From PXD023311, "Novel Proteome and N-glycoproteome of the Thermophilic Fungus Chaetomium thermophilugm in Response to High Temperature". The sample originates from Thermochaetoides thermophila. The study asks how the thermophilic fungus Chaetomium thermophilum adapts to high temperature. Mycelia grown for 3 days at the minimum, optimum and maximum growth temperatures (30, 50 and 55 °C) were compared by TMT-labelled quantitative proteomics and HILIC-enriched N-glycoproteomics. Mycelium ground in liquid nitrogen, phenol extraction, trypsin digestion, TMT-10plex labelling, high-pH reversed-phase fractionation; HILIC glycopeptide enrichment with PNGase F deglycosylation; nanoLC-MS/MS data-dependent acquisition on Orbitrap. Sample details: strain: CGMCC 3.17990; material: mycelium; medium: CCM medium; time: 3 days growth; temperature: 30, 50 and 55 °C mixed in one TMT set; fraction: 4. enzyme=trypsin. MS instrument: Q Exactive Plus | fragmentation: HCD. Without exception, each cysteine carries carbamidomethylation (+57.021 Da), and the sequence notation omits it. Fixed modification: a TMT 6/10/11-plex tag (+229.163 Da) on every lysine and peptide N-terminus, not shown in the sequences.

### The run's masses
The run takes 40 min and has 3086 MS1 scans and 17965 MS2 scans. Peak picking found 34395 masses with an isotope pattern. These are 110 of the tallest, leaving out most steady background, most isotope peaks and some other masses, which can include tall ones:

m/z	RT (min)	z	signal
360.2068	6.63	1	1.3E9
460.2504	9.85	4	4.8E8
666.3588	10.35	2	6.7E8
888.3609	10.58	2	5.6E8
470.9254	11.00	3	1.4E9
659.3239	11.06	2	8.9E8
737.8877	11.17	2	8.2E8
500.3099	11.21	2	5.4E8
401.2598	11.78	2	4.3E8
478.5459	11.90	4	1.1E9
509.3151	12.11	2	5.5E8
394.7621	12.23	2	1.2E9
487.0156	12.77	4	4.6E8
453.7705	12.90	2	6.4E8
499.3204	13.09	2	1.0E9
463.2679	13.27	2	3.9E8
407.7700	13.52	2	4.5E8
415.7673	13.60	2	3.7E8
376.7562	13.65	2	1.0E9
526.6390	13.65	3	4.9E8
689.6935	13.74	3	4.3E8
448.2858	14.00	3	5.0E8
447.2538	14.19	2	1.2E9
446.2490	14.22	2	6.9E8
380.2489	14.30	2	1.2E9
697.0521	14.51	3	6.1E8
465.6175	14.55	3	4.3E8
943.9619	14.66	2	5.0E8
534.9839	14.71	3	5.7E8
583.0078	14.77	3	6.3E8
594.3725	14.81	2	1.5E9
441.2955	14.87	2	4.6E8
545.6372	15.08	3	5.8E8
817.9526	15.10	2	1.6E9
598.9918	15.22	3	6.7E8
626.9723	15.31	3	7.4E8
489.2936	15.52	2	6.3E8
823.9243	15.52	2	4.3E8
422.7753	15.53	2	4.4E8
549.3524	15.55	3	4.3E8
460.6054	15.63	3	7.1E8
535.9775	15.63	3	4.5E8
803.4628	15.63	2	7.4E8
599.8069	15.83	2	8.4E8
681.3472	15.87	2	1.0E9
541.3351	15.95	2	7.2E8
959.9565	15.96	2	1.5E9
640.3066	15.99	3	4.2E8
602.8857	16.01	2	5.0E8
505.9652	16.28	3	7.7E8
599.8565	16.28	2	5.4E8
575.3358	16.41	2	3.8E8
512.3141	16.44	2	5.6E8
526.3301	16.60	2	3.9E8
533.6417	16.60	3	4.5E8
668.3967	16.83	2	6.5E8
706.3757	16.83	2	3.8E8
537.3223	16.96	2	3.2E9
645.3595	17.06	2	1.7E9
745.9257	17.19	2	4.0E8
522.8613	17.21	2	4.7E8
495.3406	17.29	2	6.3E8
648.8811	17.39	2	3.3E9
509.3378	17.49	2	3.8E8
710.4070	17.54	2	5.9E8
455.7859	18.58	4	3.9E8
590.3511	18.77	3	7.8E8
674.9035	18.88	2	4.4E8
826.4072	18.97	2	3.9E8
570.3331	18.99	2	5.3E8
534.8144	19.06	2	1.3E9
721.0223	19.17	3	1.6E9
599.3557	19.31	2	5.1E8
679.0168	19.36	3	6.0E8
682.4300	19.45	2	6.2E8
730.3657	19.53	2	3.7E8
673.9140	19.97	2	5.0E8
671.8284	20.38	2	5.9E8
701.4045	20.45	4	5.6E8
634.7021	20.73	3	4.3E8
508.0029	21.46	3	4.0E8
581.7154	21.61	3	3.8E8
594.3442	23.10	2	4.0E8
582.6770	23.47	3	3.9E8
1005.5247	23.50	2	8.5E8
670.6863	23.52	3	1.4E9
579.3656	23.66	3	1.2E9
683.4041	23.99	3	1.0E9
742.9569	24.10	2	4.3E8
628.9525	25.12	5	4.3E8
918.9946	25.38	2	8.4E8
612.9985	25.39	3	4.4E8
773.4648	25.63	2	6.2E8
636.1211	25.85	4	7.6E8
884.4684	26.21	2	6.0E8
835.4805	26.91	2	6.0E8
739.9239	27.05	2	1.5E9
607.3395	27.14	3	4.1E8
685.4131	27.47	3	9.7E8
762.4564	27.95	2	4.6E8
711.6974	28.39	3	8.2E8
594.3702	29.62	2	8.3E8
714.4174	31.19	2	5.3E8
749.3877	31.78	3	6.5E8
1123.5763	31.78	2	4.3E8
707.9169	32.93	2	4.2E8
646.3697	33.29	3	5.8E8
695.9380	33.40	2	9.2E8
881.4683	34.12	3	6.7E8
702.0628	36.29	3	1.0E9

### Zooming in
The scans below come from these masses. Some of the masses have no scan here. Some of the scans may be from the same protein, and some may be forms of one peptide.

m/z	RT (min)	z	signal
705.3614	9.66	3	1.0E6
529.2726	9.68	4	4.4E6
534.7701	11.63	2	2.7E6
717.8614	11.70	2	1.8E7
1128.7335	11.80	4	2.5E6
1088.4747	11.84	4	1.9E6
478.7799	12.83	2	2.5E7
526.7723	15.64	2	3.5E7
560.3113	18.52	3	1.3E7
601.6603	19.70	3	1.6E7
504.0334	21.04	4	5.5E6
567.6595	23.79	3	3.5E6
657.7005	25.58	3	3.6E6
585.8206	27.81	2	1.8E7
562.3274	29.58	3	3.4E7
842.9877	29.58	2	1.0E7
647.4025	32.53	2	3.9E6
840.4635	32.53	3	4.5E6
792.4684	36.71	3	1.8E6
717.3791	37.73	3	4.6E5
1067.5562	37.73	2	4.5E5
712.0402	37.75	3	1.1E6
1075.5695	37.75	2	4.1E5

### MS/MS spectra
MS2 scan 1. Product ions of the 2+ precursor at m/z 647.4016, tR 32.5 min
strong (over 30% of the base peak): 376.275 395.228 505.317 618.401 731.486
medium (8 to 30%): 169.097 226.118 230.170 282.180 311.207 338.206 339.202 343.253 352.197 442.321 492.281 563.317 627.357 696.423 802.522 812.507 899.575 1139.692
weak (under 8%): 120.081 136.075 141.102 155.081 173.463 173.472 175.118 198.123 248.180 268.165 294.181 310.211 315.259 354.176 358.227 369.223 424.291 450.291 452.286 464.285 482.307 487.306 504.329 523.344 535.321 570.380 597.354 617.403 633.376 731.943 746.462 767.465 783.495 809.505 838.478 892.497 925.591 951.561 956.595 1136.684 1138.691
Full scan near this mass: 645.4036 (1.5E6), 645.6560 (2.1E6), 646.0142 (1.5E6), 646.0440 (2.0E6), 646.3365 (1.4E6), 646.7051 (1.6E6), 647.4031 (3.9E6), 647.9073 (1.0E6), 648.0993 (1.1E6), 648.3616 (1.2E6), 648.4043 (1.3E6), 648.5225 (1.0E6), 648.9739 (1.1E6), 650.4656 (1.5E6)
First choice: LLNIEIPPR
Confidence: 0.90
From: NADH-ubiquinone oxidoreductase 49 kDa subunit-like protein (CTHT_0057080, G0SCG0, Chaetomium thermophilum)
Assigned peaks: y(1) 175.118, cleaved tag 230.170, a(1) 315.259, b(1) 343.253, y(3)-NH3 352.197, y(3) 369.223, y(4) 482.307, b(3) 570.380, b(5) 812.507, y(7) 838.478, b(6) 925.591, y(8) 951.561

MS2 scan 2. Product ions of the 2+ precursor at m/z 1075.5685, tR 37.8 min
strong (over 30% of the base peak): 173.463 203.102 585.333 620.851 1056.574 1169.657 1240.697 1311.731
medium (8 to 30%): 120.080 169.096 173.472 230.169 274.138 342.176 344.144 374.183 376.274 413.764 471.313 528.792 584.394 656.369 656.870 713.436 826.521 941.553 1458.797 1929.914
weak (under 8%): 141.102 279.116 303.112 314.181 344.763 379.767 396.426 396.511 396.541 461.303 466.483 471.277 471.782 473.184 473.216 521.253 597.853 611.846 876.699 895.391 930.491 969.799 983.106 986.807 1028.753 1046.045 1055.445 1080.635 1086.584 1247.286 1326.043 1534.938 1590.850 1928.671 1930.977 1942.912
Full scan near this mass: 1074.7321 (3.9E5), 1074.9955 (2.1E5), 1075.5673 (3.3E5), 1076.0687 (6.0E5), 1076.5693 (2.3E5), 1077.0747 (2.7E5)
First choice: QLLELDDLAAFM(ox)GGGVAPS picked at isotope +1
Confidence: 0.90
From: Zn(2)-C6 fungal-type domain-containing protein (CTHT_0031690, G0S4N9, Chaetomium thermophilum)
Assigned peaks: Imm-F 120.080, AP-CO internal 141.102, AP internal 169.096, y(2) 203.102, cleaved tag 230.169, y(3) 274.138, LDD internal 344.144, b(2) 471.313, ELDD internal 473.184, b(3) 584.394, b(4) 713.436, b(5) 826.521, b(6) 941.553, b(7) 1056.574, b(8) 1169.657, b(9) 1240.697, b(10) 1311.731, b(11) 1458.797

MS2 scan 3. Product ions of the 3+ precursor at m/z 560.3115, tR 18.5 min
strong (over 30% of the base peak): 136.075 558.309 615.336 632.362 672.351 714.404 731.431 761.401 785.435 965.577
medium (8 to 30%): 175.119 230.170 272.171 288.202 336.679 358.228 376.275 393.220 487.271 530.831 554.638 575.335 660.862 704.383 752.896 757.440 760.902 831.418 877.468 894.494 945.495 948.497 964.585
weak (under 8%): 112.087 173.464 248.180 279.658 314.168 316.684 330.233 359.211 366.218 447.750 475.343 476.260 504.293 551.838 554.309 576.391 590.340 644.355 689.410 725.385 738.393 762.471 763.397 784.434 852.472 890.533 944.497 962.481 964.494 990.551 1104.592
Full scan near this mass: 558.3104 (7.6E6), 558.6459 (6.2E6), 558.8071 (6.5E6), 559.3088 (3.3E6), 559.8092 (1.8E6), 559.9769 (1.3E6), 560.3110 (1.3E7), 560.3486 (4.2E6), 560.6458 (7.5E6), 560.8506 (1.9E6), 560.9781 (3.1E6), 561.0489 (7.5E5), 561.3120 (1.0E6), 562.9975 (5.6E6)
First choice: EQANLYVGFRPR
Confidence: 0.99
From: VOC domain-containing protein (CTHT_0042060, G0SAF2, Chaetomium thermophilum)
Assigned peaks: Imm-R-NH3 112.087, Imm-Y 136.075, y(1) 175.119, cleaved tag 230.170, y(2) 272.171, y(4)-NH3^2+ 279.658, y(5)^2+ 316.684, b(1) 359.211, y(6)^2+ 366.218, y(7)^2+ 447.750, b(2) 487.271, y(8)^2+ 504.293, prec-H2O^3+ 554.309, prec-NH3^3+ 554.638, b(3) 558.309, y(4) 575.335, y(5)-NH3 615.336, y(5) 632.362, a(4) 644.355, y(11)^2+ 660.862, b(4) 672.351, b(10)^2+ 704.383, y(6)-NH3 714.404, y(6) 731.431, a(5) 757.440, b(5) 785.435, y(7)-NH3 877.468, y(7) 894.494, b(6) 948.497, y(8)-NH3 990.551, b(8) 1104.592

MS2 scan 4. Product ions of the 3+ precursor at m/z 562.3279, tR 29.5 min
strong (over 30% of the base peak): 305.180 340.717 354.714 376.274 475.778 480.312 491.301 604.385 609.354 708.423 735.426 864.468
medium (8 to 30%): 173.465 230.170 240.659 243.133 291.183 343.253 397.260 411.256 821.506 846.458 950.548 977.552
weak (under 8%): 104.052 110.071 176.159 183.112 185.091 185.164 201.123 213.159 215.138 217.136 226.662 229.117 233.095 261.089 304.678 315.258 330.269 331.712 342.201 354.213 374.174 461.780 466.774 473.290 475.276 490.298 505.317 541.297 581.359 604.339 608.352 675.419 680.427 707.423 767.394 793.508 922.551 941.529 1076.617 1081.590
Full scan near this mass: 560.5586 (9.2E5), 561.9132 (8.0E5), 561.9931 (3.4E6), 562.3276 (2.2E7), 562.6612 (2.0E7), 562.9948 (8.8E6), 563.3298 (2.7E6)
First choice: IHEVIEMLDK
Confidence: 0.99
From: MEMO1 family protein (CTHT_0048080, G0SAX0, Chaetomium thermophilum)
Assigned peaks: Imm-M 104.052, Imm-H 110.071, VI-CO internal 185.164, EV-CO internal 201.123, VI internal 213.159, IE-CO internal 215.138, EV internal 229.117, cleaved tag 230.170, EM-CO internal 233.095, b(2)^2+ 240.659, IE internal 243.133, EM internal 261.089, b(3)^2+ 305.180, a(1) 315.258, EVI internal 342.201, b(1) 343.253, b(4)^2+ 354.714, IEM internal 374.174, y(1) 376.274, b(5)^2+ 411.256, b(6)-H2O^2+ 466.774, y(2)-H2O 473.290, b(6)^2+ 475.778, b(2) 480.312, y(2) 491.301, b(7)^2+ 541.297, a(3) 581.359, y(3) 604.385, b(3) 609.354, a(4) 680.427, b(4) 708.423, y(4) 735.426, a(5) 793.508, b(5) 821.506, y(5)-H2O 846.458, y(5) 864.468, a(6) 922.551, b(6) 950.548, y(6) 977.552, y(7) 1076.617, b(7) 1081.590

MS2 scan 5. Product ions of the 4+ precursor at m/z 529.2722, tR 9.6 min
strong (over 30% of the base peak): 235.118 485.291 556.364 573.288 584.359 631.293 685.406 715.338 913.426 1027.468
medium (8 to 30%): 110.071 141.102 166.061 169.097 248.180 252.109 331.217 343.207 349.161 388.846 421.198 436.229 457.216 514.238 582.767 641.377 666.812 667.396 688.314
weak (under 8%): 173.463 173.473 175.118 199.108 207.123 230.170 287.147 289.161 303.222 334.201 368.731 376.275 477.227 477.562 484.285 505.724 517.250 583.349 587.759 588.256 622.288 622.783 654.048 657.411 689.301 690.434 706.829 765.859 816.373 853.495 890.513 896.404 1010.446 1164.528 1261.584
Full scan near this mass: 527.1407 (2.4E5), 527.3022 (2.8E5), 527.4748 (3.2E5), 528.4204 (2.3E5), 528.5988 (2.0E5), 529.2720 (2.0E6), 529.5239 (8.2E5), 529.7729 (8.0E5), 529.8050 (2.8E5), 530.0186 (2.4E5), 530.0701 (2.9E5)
First choice: TPGVTPAPHNPQDHFNR
Confidence: 0.99
From: Uncharacterized protein (CTHT_0064040, G0SEK2, Chaetomium thermophilum)
Assigned peaks: Imm-H 110.071, PA-CO internal 141.102, PA internal 169.097, y(1) 175.118, TP internal 199.108, PH-CO internal 207.123, cleaved tag 230.170, PH internal 235.118, HN internal 252.109, y(4)^2+ 287.147, y(2) 289.161, a(1) 303.222, b(1) 331.217, PHN internal 349.161, y(9)^3+ 388.846, y(10)^3+ 421.198, y(3) 436.229, y(7)^2+ 457.216, y(12)^3+ 477.227, y(12)^3+ isotope 477.562, b(3) 485.291, y(8)-NH3^2+ 505.724, y(8)^2+ 514.238, PAPHN internal 517.250, a(4) 556.364, y(4) 573.288, y(9)^2+ 582.767, b(4) 584.359, y(10)-H2O^2+ 622.288, y(10)-NH3^2+ 622.783, y(10)^2+ 631.293, a(5) 657.411, y(11)^2+ 666.812, b(5)-H2O 667.396, b(5) 685.406, y(5) 688.314, PHNPQD internal 689.301, y(12)-NH3^2+ 706.829, y(12)^2+ 715.338, y(13)^2+ 765.859, y(6) 816.373, b(7) 853.495, y(7)-NH3 896.404, y(7) 913.426, y(8)-NH3 1010.446, y(8) 1027.468, y(9) 1164.528, y(10) 1261.584

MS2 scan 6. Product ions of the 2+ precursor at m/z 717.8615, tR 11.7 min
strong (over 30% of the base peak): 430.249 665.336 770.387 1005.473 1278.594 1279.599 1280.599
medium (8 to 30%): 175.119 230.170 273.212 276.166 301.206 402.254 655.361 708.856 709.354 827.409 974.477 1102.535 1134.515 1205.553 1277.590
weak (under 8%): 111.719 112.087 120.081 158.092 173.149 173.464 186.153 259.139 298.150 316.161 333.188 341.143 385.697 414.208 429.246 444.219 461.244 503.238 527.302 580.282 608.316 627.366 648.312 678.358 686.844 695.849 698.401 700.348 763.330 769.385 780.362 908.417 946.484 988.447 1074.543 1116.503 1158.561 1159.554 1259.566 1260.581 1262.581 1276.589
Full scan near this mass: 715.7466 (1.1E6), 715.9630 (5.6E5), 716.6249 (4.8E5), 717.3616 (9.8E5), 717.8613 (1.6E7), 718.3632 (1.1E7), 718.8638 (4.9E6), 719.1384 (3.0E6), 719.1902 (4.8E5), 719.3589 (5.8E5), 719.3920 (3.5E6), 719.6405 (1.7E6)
First choice: AEPQDGFQGTR
Confidence: 0.99
From: NADH-ubiquinone oxidoreductase 49 kDa subunit-like protein (CTHT_0057080, G0SCG0, Chaetomium thermophilum)
Assigned peaks: Imm-R-NH3 112.087, Imm-F 120.081, y(1)-NH3 158.092, y(1) 175.119, cleaved tag 230.170, y(2)-NH3 259.139, a(1) 273.212, y(2) 276.166, b(1) 301.206, y(3)-NH3 316.161, y(3) 333.188, PQD internal 341.143, a(2) 402.254, b(2) 430.249, y(4)-NH3 444.219, y(4) 461.244, y(9)^2+ 503.238, b(3) 527.302, y(5) 608.316, a(4) 627.366, y(6)-NH3 648.312, b(4) 655.361, y(6) 665.336, prec-H2O^2+ 708.856, prec-NH3^2+ 709.354, y(7)-NH3 763.330, b(5) 770.387, y(7) 780.362, b(6) 827.409, y(8) 908.417, a(7) 946.484, b(7) 974.477, y(9)-NH3 988.447, y(9) 1005.473, a(8) 1074.543, b(8) 1102.535, y(10)-H2O 1116.503, y(10) 1134.515, b(9) 1159.554

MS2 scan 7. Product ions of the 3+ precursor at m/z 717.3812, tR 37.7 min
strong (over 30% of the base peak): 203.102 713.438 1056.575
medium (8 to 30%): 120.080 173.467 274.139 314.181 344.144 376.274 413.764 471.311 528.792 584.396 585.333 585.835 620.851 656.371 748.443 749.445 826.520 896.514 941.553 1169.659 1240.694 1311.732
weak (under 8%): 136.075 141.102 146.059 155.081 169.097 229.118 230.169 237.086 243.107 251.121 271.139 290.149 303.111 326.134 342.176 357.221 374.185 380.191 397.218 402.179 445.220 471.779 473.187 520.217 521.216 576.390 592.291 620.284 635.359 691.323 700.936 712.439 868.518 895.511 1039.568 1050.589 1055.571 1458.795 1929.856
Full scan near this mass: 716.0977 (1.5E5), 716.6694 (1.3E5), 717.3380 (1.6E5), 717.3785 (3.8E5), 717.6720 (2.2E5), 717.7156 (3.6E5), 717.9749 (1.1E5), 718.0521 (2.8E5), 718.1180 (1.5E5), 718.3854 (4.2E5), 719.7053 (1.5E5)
First choice: QLLELDDLAAFM(ox)GGGVAPS picked at isotope +1
Confidence: 0.90
From: Zn(2)-C6 fungal-type domain-containing protein (CTHT_0031690, G0S4N9, Chaetomium thermophilum)
Assigned peaks: Imm-F 120.080, AP-CO internal 141.102, AP internal 169.097, y(2) 203.102, LD internal 229.118, cleaved tag 230.169, GGGV internal 271.139, y(3) 274.139, AAF internal 290.149, LDD internal 344.144, b(2) 471.311, ELDD internal 473.187, b(3) 584.396, b(4) 713.438, b(5) 826.520, b(6) 941.553, b(7) 1056.575, b(8) 1169.659, b(9) 1240.694, b(10) 1311.732, b(11) 1458.795

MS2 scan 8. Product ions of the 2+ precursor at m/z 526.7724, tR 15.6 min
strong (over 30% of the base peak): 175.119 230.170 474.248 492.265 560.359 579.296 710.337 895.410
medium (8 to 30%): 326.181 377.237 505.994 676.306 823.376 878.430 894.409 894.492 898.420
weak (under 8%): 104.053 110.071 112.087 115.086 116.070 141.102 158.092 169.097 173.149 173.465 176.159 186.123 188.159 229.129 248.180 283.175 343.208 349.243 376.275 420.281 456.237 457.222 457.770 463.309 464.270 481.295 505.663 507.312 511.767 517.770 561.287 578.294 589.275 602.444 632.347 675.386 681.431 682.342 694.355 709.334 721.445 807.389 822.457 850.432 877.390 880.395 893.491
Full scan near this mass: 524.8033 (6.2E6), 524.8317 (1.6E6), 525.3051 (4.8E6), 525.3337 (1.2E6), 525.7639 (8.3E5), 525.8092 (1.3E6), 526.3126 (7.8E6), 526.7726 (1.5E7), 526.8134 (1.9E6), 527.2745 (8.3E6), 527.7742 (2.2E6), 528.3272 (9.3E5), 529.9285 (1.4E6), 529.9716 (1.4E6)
First choice: FSDMPAR
Confidence: 0.99
From: MEMO1 family protein (CTHT_0048080, G0SAX0, Chaetomium thermophilum)
Assigned peaks: Imm-M 104.053, Imm-R-NH3 112.087, PA-CO internal 141.102, y(1)-NH3 158.092, PA internal 169.097, y(1) 175.119, y(2)-NH3 229.129, cleaved tag 230.170, y(3)-NH3 326.181, y(3) 343.208, a(1) 349.243, b(1) 377.237, y(4)-H2O 456.237, y(4)-NH3 457.222, b(2) 464.270, y(4) 474.248, prec-H2O^2+ 517.770, b(3)-H2O 561.287, b(3) 579.296, y(5) 589.275, y(6) 676.306, a(4) 682.342, b(4) 710.337, b(5) 807.389, a(6) 850.432, b(6) 878.430

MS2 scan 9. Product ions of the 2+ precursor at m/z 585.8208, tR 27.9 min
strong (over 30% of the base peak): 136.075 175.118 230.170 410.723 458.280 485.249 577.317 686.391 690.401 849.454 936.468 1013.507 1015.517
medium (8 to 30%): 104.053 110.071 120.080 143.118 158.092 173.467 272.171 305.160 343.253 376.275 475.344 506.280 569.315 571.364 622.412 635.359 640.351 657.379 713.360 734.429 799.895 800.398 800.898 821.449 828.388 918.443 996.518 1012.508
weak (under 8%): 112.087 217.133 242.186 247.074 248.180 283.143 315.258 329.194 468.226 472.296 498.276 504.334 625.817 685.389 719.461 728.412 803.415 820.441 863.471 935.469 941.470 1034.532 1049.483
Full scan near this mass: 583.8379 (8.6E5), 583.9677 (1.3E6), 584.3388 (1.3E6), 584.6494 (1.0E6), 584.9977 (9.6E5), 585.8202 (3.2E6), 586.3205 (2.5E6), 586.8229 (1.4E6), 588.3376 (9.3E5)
First choice: IDIDYFR
Confidence: 0.99
From: Putative ubiquitin fusion degradation protein (CTHT_0001560, G0RZ35, Chaetomium thermophilum)
Assigned peaks: Imm-R-NH3 112.087, Imm-F 120.080, Imm-Y 136.075, y(1)-NH3 158.092, y(1) 175.118, cleaved tag 230.170, y(2)-NH3 305.160, a(1) 315.258, b(1) 343.253, b(2) 458.280, y(3)-NH3 468.226, y(3) 485.249, b(3) 571.364, b(4) 686.391, y(5) 713.360, y(6) 828.388, b(5) 849.454, b(6) 996.518
Apparently also in the isolation window: FEALMDYAASRPR/3 at m/z 585.97, with y(2) 272.171, b(2) 506.280, b(3) 577.317, y(6) 657.379, b(4) 690.401, y(7) 820.441, y(8) 935.469, b(6) 936.468

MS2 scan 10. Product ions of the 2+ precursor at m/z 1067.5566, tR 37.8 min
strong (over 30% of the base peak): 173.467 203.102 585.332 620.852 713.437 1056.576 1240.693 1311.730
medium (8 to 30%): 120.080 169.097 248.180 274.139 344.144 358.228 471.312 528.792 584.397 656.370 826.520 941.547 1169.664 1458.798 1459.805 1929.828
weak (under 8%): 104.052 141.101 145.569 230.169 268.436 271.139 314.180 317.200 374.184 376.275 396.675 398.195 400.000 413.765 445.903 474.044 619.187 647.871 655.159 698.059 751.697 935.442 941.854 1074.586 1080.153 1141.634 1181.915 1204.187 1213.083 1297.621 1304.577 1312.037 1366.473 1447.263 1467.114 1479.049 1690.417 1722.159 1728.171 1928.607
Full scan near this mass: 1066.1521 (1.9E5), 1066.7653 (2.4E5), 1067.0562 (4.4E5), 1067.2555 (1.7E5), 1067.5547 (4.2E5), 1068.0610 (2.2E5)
First choice: QLLELDDLAAFMGGGVAPS picked at isotope +1
Confidence: 0.99
From: Zn(2)-C6 fungal-type domain-containing protein (CTHT_0031690, G0S4N9, Chaetomium thermophilum)
Assigned peaks: Imm-M 104.052, Imm-F 120.080, AP-CO internal 141.101, AP internal 169.097, y(2) 203.102, cleaved tag 230.169, GGGV internal 271.139, y(3) 274.139, LDD internal 344.144, b(1) 358.228, b(2) 471.312, b(3) 584.397, b(4) 713.437, b(5) 826.520, b(6) 941.547, b(7) 1056.576, b(8) 1169.664, b(9) 1240.693, b(10) 1311.730, b(11) 1458.798, b(11) isotope 1459.805

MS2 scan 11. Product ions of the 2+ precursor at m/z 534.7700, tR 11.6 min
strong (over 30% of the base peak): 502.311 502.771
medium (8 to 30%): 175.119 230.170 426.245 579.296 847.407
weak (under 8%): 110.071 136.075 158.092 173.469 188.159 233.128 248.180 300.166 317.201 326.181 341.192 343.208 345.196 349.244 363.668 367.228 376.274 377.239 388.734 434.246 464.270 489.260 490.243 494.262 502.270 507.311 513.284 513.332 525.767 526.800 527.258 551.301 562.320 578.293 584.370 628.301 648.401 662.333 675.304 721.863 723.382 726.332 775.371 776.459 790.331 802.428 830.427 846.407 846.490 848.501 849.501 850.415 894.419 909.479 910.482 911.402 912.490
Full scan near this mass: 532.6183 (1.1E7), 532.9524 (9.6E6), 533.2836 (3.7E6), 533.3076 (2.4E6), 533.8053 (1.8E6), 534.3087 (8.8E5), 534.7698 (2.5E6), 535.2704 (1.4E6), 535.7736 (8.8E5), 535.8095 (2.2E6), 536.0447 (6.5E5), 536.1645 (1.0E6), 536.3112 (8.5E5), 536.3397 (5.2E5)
Against scan 8, this peptide measures about 16.00 Da heavier. The peaks in common include scan 8's b(1), b(2), b(3), y(1) and y(3). Shifted by that mass: scan 8's b(4) to 726.332, b(6) to 894.419, y(4) to 490.243.
First choice: FSDM(ox)PAR
Confidence: 0.95
From: MEMO1 family protein (CTHT_0048080, G0SAX0, Chaetomium thermophilum)
Assigned peaks: y(1)-NH3 158.092, y(1) 175.119, cleaved tag 230.170, y(3)-NH3 326.181, y(3) 343.208, a(1) 349.244, b(1) 377.239, y(4)-CH4SO 426.245, b(2) 464.270, y(4) 490.243, prec-CH4SO^2+ 502.771, prec-H2O^2+ 525.767, a(3) 551.301, b(3) 579.296, y(6)-CH4SO 628.301, b(4)-CH4SO 662.333, b(4) 726.332, b(6)-CH4SO 830.427, b(6) 894.419

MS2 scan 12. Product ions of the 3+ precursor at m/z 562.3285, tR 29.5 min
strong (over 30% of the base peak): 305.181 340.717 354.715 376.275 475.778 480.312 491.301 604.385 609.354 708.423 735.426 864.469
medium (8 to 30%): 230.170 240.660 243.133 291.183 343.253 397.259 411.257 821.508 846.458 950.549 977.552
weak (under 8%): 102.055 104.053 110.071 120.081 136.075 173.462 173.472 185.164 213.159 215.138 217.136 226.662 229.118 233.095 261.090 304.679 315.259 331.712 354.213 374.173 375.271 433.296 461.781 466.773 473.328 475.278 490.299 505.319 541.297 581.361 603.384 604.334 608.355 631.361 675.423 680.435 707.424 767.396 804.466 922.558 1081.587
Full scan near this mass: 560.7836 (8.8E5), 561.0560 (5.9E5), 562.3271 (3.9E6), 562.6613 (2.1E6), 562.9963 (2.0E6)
The same precursor as scan 4 and at about the same time. Shared peaks include that scan's b(7), b(7)^2+, y(1), y(2), y(3), y(4), y(5) and y(6).
First choice: IHEVIEMLDK
Confidence: 0.99
From: MEMO1 family protein (CTHT_0048080, G0SAX0, Chaetomium thermophilum)
Assigned peaks: Imm-E 102.055, Imm-M 104.053, Imm-H 110.071, VI-CO internal 185.164, VI internal 213.159, IE-CO internal 215.138, EV internal 229.118, cleaved tag 230.170, EM-CO internal 233.095, b(2)^2+ 240.660, IE internal 243.133, EM internal 261.090, b(3)^2+ 305.181, a(1) 315.259, b(1) 343.253, b(4)^2+ 354.715, IEM internal 374.173, y(1) 376.275, b(5)^2+ 411.257, b(6)-H2O^2+ 466.773, b(6)^2+ 475.778, b(2) 480.312, y(2) 491.301, b(7)^2+ 541.297, a(3) 581.361, y(3) 604.385, b(3) 609.354, b(4) 708.423, y(4) 735.426, b(5) 821.508, y(5)-H2O 846.458, y(5) 864.469, a(6) 922.558, b(6) 950.549, y(6) 977.552, b(7) 1081.587

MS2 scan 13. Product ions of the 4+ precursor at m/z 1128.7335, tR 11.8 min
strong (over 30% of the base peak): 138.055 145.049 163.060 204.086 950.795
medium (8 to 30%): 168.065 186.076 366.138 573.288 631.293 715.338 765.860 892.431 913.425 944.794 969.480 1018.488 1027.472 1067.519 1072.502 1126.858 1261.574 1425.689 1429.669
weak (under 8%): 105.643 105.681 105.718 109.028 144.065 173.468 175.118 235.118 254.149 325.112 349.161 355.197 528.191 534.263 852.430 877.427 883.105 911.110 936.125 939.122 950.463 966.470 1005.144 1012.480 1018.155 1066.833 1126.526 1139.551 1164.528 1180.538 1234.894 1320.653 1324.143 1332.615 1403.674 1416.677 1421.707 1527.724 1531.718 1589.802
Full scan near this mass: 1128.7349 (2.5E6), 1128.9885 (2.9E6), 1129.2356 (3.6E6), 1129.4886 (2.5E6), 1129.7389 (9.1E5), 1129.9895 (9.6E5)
First choice: GN(HexNAc2Hex9)FTNTPGVTPAPHNPQDHFNR
Confidence: 0.90
From: Uncharacterized protein (CTHT_0064040, G0SEK2, Chaetomium thermophilum)
Assigned peaks: ox HexNAc fragment 138.055, ox HexNAc fragment 144.065, ox HexNAc-2H2O 168.065, y(1) 175.118, ox HexNAc-H2O 186.076, ox HexNAc 204.086, PH internal 235.118, PGV internal 254.149, PHN internal 349.161, TPGV internal 355.197, ox HexHexNAc 366.138, ox Hex2HexNAc 528.191, y(4) 573.288, y(10)^2+ 631.293, y(12)^2+ 715.338, y(13)^2+ 765.860, Y0^3+ 883.105, y(16)^2+ 892.431, y(7) 913.425, Y1^3+ 950.795, Y2^3+ 1018.488, y(8) 1027.472, Y3^3+ 1072.502, Y4^3+ 1126.526, Y4^3+ isotope 1126.858, y(9) 1164.528, Y5^3+ 1180.538, y(10) 1261.574, Y0^2+ 1324.143, y(11) 1332.615, Y1^2+ 1425.689, y(12) 1429.669

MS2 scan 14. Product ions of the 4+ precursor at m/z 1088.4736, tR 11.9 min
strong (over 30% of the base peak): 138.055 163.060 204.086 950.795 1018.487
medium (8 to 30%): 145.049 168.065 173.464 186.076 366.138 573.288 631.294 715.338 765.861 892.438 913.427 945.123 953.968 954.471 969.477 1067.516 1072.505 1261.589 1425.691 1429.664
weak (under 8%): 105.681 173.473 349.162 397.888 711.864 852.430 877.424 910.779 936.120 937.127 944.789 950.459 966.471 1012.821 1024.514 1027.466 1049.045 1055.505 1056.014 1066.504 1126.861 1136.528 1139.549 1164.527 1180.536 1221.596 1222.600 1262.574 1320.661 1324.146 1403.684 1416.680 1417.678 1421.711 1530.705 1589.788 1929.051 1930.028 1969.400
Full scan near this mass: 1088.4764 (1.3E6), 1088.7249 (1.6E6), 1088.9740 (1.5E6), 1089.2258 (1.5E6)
First choice: GN(HexNAc2Hex8)FTNTPGVTPAPHNPQDHFNR picked at isotope +1
Confidence: 0.90
From: Uncharacterized protein (CTHT_0064040, G0SEK2, Chaetomium thermophilum)
Assigned peaks: ox HexNAc fragment 138.055, ox HexNAc-2H2O 168.065, ox HexNAc-H2O 186.076, ox HexNAc 204.086, PHN internal 349.162, ox HexHexNAc 366.138, y(4) 573.288, y(10)^2+ 631.294, y(12)^2+ 715.338, y(13)^2+ 765.861, y(16)^2+ 892.438, y(7) 913.427, Y1^3+ 950.795, Y2^3+ 1018.487, y(8) 1027.466, Y3^3+ 1072.505, y(9) 1164.527, Y5^3+ 1180.536, y(10) 1261.589, Y0^2+ 1324.146, Y1^2+ 1425.691, y(12) 1429.664, y(13) 1530.705

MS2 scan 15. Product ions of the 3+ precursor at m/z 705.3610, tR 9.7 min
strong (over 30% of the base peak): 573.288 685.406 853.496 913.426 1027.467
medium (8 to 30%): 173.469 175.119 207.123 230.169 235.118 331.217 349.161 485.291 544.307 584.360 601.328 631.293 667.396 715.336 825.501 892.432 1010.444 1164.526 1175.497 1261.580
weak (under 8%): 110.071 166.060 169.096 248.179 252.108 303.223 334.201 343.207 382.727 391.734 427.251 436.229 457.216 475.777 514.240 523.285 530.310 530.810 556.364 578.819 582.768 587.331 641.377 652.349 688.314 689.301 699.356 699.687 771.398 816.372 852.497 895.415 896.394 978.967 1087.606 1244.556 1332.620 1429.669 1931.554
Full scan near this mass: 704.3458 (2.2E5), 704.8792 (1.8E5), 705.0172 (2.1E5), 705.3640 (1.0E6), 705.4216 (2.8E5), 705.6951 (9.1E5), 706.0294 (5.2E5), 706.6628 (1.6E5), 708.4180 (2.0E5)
Same neutral mass as scan 5, in a different charge state and at about the same time. Shared peaks include that scan's y(7)^2+, y(8), y(8)^2+, y(9), y(9)^2+, y(10), y(10)^2+ and y(12)^2+.
First choice: TPGVTPAPHNPQDHFNR
Confidence: 0.99
From: Uncharacterized protein (CTHT_0064040, G0SEK2, Chaetomium thermophilum)
Assigned peaks: Imm-H 110.071, PA internal 169.096, y(1) 175.119, PH-CO internal 207.123, cleaved tag 230.169, PH internal 235.118, HN internal 252.108, a(1) 303.223, b(1) 331.217, PHN internal 349.161, y(3) 436.229, y(7)^2+ 457.216, b(3) 485.291, y(8)^2+ 514.240, PGVTPA internal 523.285, b(9)^2+ 544.307, a(4) 556.364, y(4) 573.288, y(9)^2+ 582.768, b(4) 584.360, b(10)^2+ 601.328, y(10)^2+ 631.293, b(5)-H2O 667.396, b(5) 685.406, y(5) 688.314, PHNPQD internal 689.301, prec-H2O^3+ 699.356, prec-NH3^3+ 699.687, y(12)^2+ 715.336, b(13)^2+ 771.398, y(6) 816.372, a(7) 825.501, b(7) 853.496, y(16)^2+ 892.432, y(7)-H2O 895.415, y(7)-NH3 896.394, y(7) 913.426, y(8)-NH3 1010.444, y(8) 1027.467, b(9) 1087.606, y(9) 1164.526, y(10)-NH3 1244.556, y(10) 1261.580, y(11) 1332.620, y(12) 1429.669

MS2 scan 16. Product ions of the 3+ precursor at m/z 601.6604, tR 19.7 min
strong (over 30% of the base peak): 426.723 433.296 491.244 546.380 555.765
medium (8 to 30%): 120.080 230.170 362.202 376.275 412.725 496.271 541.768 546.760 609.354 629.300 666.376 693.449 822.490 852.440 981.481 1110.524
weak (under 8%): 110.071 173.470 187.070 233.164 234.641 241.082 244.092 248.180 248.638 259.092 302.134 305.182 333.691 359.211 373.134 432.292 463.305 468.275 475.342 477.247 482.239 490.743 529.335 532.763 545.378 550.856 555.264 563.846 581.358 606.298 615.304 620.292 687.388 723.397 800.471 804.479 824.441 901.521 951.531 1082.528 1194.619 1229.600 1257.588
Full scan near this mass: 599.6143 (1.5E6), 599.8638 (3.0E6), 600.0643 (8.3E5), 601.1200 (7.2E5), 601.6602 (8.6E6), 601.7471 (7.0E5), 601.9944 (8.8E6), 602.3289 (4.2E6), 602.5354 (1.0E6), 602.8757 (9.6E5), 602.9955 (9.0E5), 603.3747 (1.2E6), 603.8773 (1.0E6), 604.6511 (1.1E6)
First choice: EHLGGEEEFLGK
Confidence: 0.99
From: Putative nucleotide exchange factor (CTHT_0062080, G0SE16, Chaetomium thermophilum)
Assigned peaks: Imm-H 110.071, Imm-F 120.080, GE internal 187.070, cleaved tag 230.170, EE-H2O internal 241.082, GGE internal 244.092, b(2)^2+ 248.638, EE internal 259.092, b(3)^2+ 305.182, b(4)^2+ 333.691, b(1) 359.211, b(5)^2+ 362.202, GGEE internal 373.134, y(1) 376.275, b(6)^2+ 426.723, y(2) 433.296, a(2) 468.275, b(7)-H2O^2+ 482.239, b(7)^2+ 491.244, b(2) 496.271, y(3) 546.380, b(8)-H2O^2+ 546.760, b(8)^2+ 555.765, a(3) 581.358, b(3) 609.354, b(9)-H2O^2+ 620.292, b(9)^2+ 629.300, b(4) 666.376, y(4) 693.449, b(5) 723.397, y(5)-H2O 804.479, y(5) 822.490, a(6) 824.441, b(6) 852.440, y(6) 951.531, b(7) 981.481, a(8) 1082.528, b(8) 1110.524, y(9) 1194.619, a(9) 1229.600, b(9) 1257.588

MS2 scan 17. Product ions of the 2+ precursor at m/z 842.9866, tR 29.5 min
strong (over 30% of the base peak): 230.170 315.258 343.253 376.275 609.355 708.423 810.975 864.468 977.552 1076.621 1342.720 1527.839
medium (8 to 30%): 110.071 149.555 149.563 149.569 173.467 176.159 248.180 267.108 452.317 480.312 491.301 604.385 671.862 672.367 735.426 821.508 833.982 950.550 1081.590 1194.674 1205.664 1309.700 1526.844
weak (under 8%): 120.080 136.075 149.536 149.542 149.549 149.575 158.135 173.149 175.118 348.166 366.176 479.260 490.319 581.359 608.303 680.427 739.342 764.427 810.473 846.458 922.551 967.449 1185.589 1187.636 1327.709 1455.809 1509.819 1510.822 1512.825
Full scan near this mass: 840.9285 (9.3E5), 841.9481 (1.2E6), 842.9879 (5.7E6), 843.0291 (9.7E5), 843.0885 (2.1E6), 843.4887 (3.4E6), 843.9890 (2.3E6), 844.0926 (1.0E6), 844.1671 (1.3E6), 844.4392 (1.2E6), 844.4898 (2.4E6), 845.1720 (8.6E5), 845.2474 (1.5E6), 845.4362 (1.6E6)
The same neutral mass as scan 4, in a different charge state and at about the same time. Shared peaks include that scan's b(7), y(1), y(2), y(3), y(4), y(5), y(6) and y(7).
First choice: IHEVIEMLDK
Confidence: 0.99
From: MEMO1 family protein (CTHT_0048080, G0SAX0, Chaetomium thermophilum)
Assigned peaks: Imm-H 110.071, cleaved tag 230.170, HE internal 267.108, a(1) 315.258, b(1) 343.253, HEV-H2O internal 348.166, HEV internal 366.176, y(1) 376.275, a(2) 452.317, HEVI internal 479.260, b(2) 480.312, y(2) 491.301, a(3) 581.359, y(3) 604.385, b(3) 609.355, y(9)^2+ 671.862, y(9)^2+ isotope 672.367, a(4) 680.427, b(4) 708.423, y(4) 735.426, b(5) 821.508, prec-H2O^2+ 833.982, y(5)-H2O 846.458, y(5) 864.468, a(6) 922.551, b(6) 950.550, y(6) 977.552, y(7) 1076.621, b(7) 1081.590, b(8) 1194.674, y(8) 1205.664, b(9) 1309.700, y(9) 1342.720

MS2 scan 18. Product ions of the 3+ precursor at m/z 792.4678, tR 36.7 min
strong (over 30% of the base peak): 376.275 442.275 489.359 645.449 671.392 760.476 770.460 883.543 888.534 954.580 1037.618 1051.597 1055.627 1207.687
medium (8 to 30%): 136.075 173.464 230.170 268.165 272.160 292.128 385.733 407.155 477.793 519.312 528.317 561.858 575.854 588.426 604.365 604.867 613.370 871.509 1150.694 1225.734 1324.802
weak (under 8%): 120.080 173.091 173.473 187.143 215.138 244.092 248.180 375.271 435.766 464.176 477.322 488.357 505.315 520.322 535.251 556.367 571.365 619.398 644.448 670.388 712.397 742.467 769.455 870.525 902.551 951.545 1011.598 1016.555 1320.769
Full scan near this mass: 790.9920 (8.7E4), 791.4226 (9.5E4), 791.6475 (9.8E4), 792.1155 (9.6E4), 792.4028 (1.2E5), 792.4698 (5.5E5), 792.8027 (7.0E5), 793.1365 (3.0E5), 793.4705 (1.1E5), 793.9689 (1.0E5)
First choice: NVLDVLATIGVYQDGVIK
Confidence: 0.99
From: Chitin synthase (CTHT_0051660, G0SDG1, Chaetomium thermophilum)
Assigned peaks: Imm-Y 136.075, AT internal 173.091, TI-CO internal 187.143, TI internal 215.138, cleaved tag 230.170, QD internal 244.092, TIG internal 272.160, YQ internal 292.128, y(1) 376.275, YQD internal 407.155, y(6)-H2O^2+ 435.766, YQDG internal 464.176, y(2) 489.359, b(3) 556.367, y(3) 588.426, y(4) 645.449, b(4) 671.392, y(5)-H2O 742.467, y(5) 760.476, b(5) 770.460, y(6)-H2O 870.525, y(6)-NH3 871.509, b(6) 883.543, y(6) 888.534, b(7) 954.580, b(8)-H2O 1037.618, y(7) 1051.597, b(8) 1055.627, b(9)-H2O 1150.694, y(9) 1207.687, b(10) 1225.734, y(10) 1320.769, b(11) 1324.802

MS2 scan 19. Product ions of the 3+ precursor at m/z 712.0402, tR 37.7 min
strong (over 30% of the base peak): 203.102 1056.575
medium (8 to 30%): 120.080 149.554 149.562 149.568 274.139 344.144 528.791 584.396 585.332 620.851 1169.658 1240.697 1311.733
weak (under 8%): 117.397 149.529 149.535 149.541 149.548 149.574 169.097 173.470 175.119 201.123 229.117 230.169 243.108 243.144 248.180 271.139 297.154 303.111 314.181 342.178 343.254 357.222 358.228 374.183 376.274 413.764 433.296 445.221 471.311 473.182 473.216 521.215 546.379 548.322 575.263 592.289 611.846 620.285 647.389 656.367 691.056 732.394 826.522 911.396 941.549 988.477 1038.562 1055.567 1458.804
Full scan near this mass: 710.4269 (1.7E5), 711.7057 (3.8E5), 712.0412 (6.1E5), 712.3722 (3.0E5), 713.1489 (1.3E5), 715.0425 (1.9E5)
First choice: QLLELDDLAAFMGGGVAPS picked at isotope +1
Confidence: 0.99
From: Zn(2)-C6 fungal-type domain-containing protein (CTHT_0031690, G0S4N9, Chaetomium thermophilum)
Assigned peaks: Imm-F 120.080, AP internal 169.097, LD-CO internal 201.123, y(2) 203.102, LD internal 229.117, cleaved tag 230.169, GGGV internal 271.139, y(3) 274.139, MGGG internal 303.111, LDD internal 344.144, b(1) 358.228, b(2) 471.311, b(3) 584.396, b(5) 826.522, b(6) 941.549, b(7)-H2O 1038.562, b(7) 1056.575, b(8) 1169.658, b(9) 1240.697, b(10) 1311.733, b(11) 1458.804

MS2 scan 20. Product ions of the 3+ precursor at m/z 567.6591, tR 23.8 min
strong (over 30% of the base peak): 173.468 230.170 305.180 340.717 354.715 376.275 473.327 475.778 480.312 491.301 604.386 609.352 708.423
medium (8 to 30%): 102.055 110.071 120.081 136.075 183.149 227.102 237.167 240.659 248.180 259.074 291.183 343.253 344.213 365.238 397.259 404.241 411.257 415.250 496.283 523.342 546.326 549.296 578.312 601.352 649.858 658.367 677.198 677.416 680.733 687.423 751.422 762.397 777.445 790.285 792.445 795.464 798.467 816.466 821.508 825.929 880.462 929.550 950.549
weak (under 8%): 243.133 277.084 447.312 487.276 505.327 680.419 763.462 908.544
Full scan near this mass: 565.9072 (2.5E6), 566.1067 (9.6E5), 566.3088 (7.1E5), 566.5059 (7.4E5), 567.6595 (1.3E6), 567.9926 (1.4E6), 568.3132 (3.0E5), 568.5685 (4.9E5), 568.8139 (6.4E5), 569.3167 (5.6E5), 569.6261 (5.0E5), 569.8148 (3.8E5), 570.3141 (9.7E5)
Against scan 12, the neutral mass is about 15.99 Da heavier. Recurring here: scan 12's b(4)^2+, b(5), b(5)^2+, b(6), b(6)^2+, y(1), y(2) and y(3). Moved by the same mass, divided by the ion's charge: scan 12's b(7)^2+ to 549.296, y(4) to 751.422, y(5) to 880.462.
First choice: IHEVIEM(ox)LDK
Confidence: 0.99
From: MEMO1 family protein (CTHT_0048080, G0SAX0, Chaetomium thermophilum)
Assigned peaks: Imm-E 102.055, Imm-H 110.071, cleaved tag 230.170, b(2)^2+ 240.659, IE internal 243.133, EM(ox)-H2O internal 259.074, EM(ox) internal 277.084, b(3)^2+ 305.180, b(1) 343.253, b(4)^2+ 354.715, y(1) 376.275, b(5)^2+ 411.257, b(6)^2+ 475.778, b(2) 480.312, y(2) 491.301, prec-CH4SO^3+ 546.326, b(7)^2+ 549.296, y(3) 604.386, b(3) 609.352, y(4)-CH4SO 687.423, b(4) 708.423, y(4) 751.422, y(5)-CH4SO 816.466, b(5) 821.508, y(5) 880.462, y(6)-CH4SO 929.550, b(6) 950.549

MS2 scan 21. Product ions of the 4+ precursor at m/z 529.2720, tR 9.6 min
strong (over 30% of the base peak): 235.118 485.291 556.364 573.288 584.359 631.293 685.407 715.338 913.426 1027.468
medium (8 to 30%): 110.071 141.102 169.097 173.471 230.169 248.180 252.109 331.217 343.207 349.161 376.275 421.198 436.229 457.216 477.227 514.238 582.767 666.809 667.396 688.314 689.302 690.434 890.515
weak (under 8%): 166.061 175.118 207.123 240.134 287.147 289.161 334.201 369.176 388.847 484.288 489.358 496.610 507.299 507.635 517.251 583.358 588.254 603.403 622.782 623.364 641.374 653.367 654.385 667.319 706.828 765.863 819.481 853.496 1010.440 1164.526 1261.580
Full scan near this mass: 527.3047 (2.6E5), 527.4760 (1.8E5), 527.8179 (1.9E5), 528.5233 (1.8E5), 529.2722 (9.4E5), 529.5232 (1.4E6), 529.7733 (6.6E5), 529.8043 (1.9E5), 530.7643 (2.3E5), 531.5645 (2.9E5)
The same precursor as scan 5 and at about the same time. The peaks in common include scan 5's y(9)^3+, y(10), y(10)^2+, y(10)^3+, y(11)^2+, y(12)^2+, y(12)^3+ and y(13)^2+.
First choice: TPGVTPAPHNPQDHFNR
Confidence: 0.99
From: Uncharacterized protein (CTHT_0064040, G0SEK2, Chaetomium thermophilum)
Assigned peaks: Imm-H 110.071, PA-CO internal 141.102, PA internal 169.097, y(1) 175.118, PH-CO internal 207.123, cleaved tag 230.169, PH internal 235.118, HN internal 252.109, y(4)^2+ 287.147, y(2) 289.161, b(1) 331.217, PHN internal 349.161, y(9)^3+ 388.847, y(10)^3+ 421.198, y(3) 436.229, y(7)^2+ 457.216, y(12)^3+ 477.227, b(3) 485.291, y(8)^2+ 514.238, PAPHN internal 517.251, a(4) 556.364, y(4) 573.288, y(9)^2+ 582.767, b(4) 584.359, y(10)-NH3^2+ 622.782, y(10)^2+ 631.293, y(11)^2+ 666.809, b(5)-H2O 667.396, b(5) 685.407, y(5) 688.314, PHNPQD internal 689.302, y(12)-NH3^2+ 706.828, y(12)^2+ 715.338, y(13)^2+ 765.863, b(7) 853.496, y(7) 913.426, y(8)-NH3 1010.440, y(8) 1027.468, y(9) 1164.526, y(10) 1261.580

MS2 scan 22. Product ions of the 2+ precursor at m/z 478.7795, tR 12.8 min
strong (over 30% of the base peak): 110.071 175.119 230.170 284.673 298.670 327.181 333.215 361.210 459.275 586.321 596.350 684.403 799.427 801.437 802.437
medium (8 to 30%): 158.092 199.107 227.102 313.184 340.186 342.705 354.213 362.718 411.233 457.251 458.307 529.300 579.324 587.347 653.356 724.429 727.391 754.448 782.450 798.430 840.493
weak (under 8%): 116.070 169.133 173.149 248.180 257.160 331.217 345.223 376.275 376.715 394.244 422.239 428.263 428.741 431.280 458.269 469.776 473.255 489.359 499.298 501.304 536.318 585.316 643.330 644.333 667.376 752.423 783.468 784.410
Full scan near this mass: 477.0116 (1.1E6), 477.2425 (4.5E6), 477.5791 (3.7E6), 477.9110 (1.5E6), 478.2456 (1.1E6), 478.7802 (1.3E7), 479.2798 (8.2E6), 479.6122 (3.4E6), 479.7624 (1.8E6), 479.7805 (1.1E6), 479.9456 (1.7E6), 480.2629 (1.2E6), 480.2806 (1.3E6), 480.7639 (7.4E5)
First choice: MPAGPVR
Confidence: 0.99
From: NADH-ubiquinone oxidoreductase 49 kDa subunit-like protein (CTHT_0057080, G0SCG0, Chaetomium thermophilum)
Assigned peaks: y(1)-NH3 158.092, y(1) 175.119, cleaved tag 230.170, y(2)-NH3 257.160, a(1) 333.215, y(3)-NH3 354.213, b(1) 361.210, y(4)-NH3 411.233, PAGPV internal 422.239, y(4) 428.263, prec-H2O^2+ 469.776, y(5) 499.298, a(3) 501.304, b(3) 529.300, y(6)-NH3 579.324, b(4) 586.321, y(6) 596.350

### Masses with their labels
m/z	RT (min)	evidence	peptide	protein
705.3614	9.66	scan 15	TPGVTPAPHNPQDHFNR	Uncharacterized protein (G0SEK2)
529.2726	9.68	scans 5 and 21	TPGVTPAPHNPQDHFNR	Uncharacterized protein (G0SEK2)
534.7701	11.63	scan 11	FSDM(ox)PAR	MEMO1 family protein (G0SAX0)
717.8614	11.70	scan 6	AEPQDGFQGTR	NADH-ubiquinone oxidoreductase 49 kDa subunit-like protein (G0SCG0)
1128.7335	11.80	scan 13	GN(HexNAc2Hex9)FTNTPGVTPAPHNPQDHFNR	Uncharacterized protein (G0SEK2)
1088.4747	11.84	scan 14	GN(HexNAc2Hex8)FTNTPGVTPAPHNPQDHFNR picked at isotope +1	Uncharacterized protein (G0SEK2)
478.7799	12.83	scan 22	MPAGPVR	NADH-ubiquinone oxidoreductase 49 kDa subunit-like protein (G0SCG0)
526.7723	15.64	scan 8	FSDMPAR	MEMO1 family protein (G0SAX0)
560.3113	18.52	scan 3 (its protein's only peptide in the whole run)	EQANLYVGFRPR	VOC domain-containing protein (G0SAF2) (rests on one peptide)
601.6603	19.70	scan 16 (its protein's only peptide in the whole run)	EHLGGEEEFLGK	Putative nucleotide exchange factor (G0SE16) (rests on one peptide)
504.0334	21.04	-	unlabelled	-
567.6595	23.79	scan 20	IHEVIEM(ox)LDK	MEMO1 family protein (G0SAX0)
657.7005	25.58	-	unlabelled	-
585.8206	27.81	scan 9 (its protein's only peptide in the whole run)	IDIDYFR	Putative ubiquitin fusion degradation protein (G0RZ35) (rests on one peptide)
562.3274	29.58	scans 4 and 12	IHEVIEMLDK	MEMO1 family protein (G0SAX0)
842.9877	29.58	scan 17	IHEVIEMLDK	MEMO1 family protein (G0SAX0)
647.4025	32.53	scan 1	LLNIEIPPR	NADH-ubiquinone oxidoreductase 49 kDa subunit-like protein (G0SCG0)
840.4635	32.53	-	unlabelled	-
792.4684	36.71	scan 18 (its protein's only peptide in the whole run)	NVLDVLATIGVYQDGVIK	Chitin synthase (G0SDG1) (rests on one peptide)
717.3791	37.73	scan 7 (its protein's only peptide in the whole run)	QLLELDDLAAFM(ox)GGGVAPS picked at isotope +1	Zn(2)-C6 fungal-type domain-containing protein (G0S4N9) (rests on one peptide)
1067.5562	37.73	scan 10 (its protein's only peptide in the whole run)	QLLELDDLAAFMGGGVAPS picked at isotope +1	Zn(2)-C6 fungal-type domain-containing protein (G0S4N9) (rests on one peptide)
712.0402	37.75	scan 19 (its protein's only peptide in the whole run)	QLLELDDLAAFMGGGVAPS picked at isotope +1	Zn(2)-C6 fungal-type domain-containing protein (G0S4N9) (rests on one peptide)
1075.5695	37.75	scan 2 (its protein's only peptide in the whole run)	QLLELDDLAAFM(ox)GGGVAPS picked at isotope +1	Zn(2)-C6 fungal-type domain-containing protein (G0S4N9) (rests on one peptide)

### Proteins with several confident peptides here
- Scans 1, 6 and 22: 3 peptides of NADH-ubiquinone oxidoreductase 49 kDa subunit-like protein (CTHT_0057080, G0SCG0, Chaetomium thermophilum). These scans cover residues 57-67, 194-202 and 394-400 of its 506 residues.
- Scans 4, 8, 11, 12, 17 and 20: 2 peptides of MEMO1 family protein (CTHT_0048080, G0SAX0, Chaetomium thermophilum). These scans cover residues 122-128 and 246-255 of its 337 residues.
- Scans 5, 13, 14, 15 and 21: 2 peptides of Uncharacterized protein (CTHT_0064040, G0SEK2, Chaetomium thermophilum). These scans cover residues 54-75 of its 223 residues.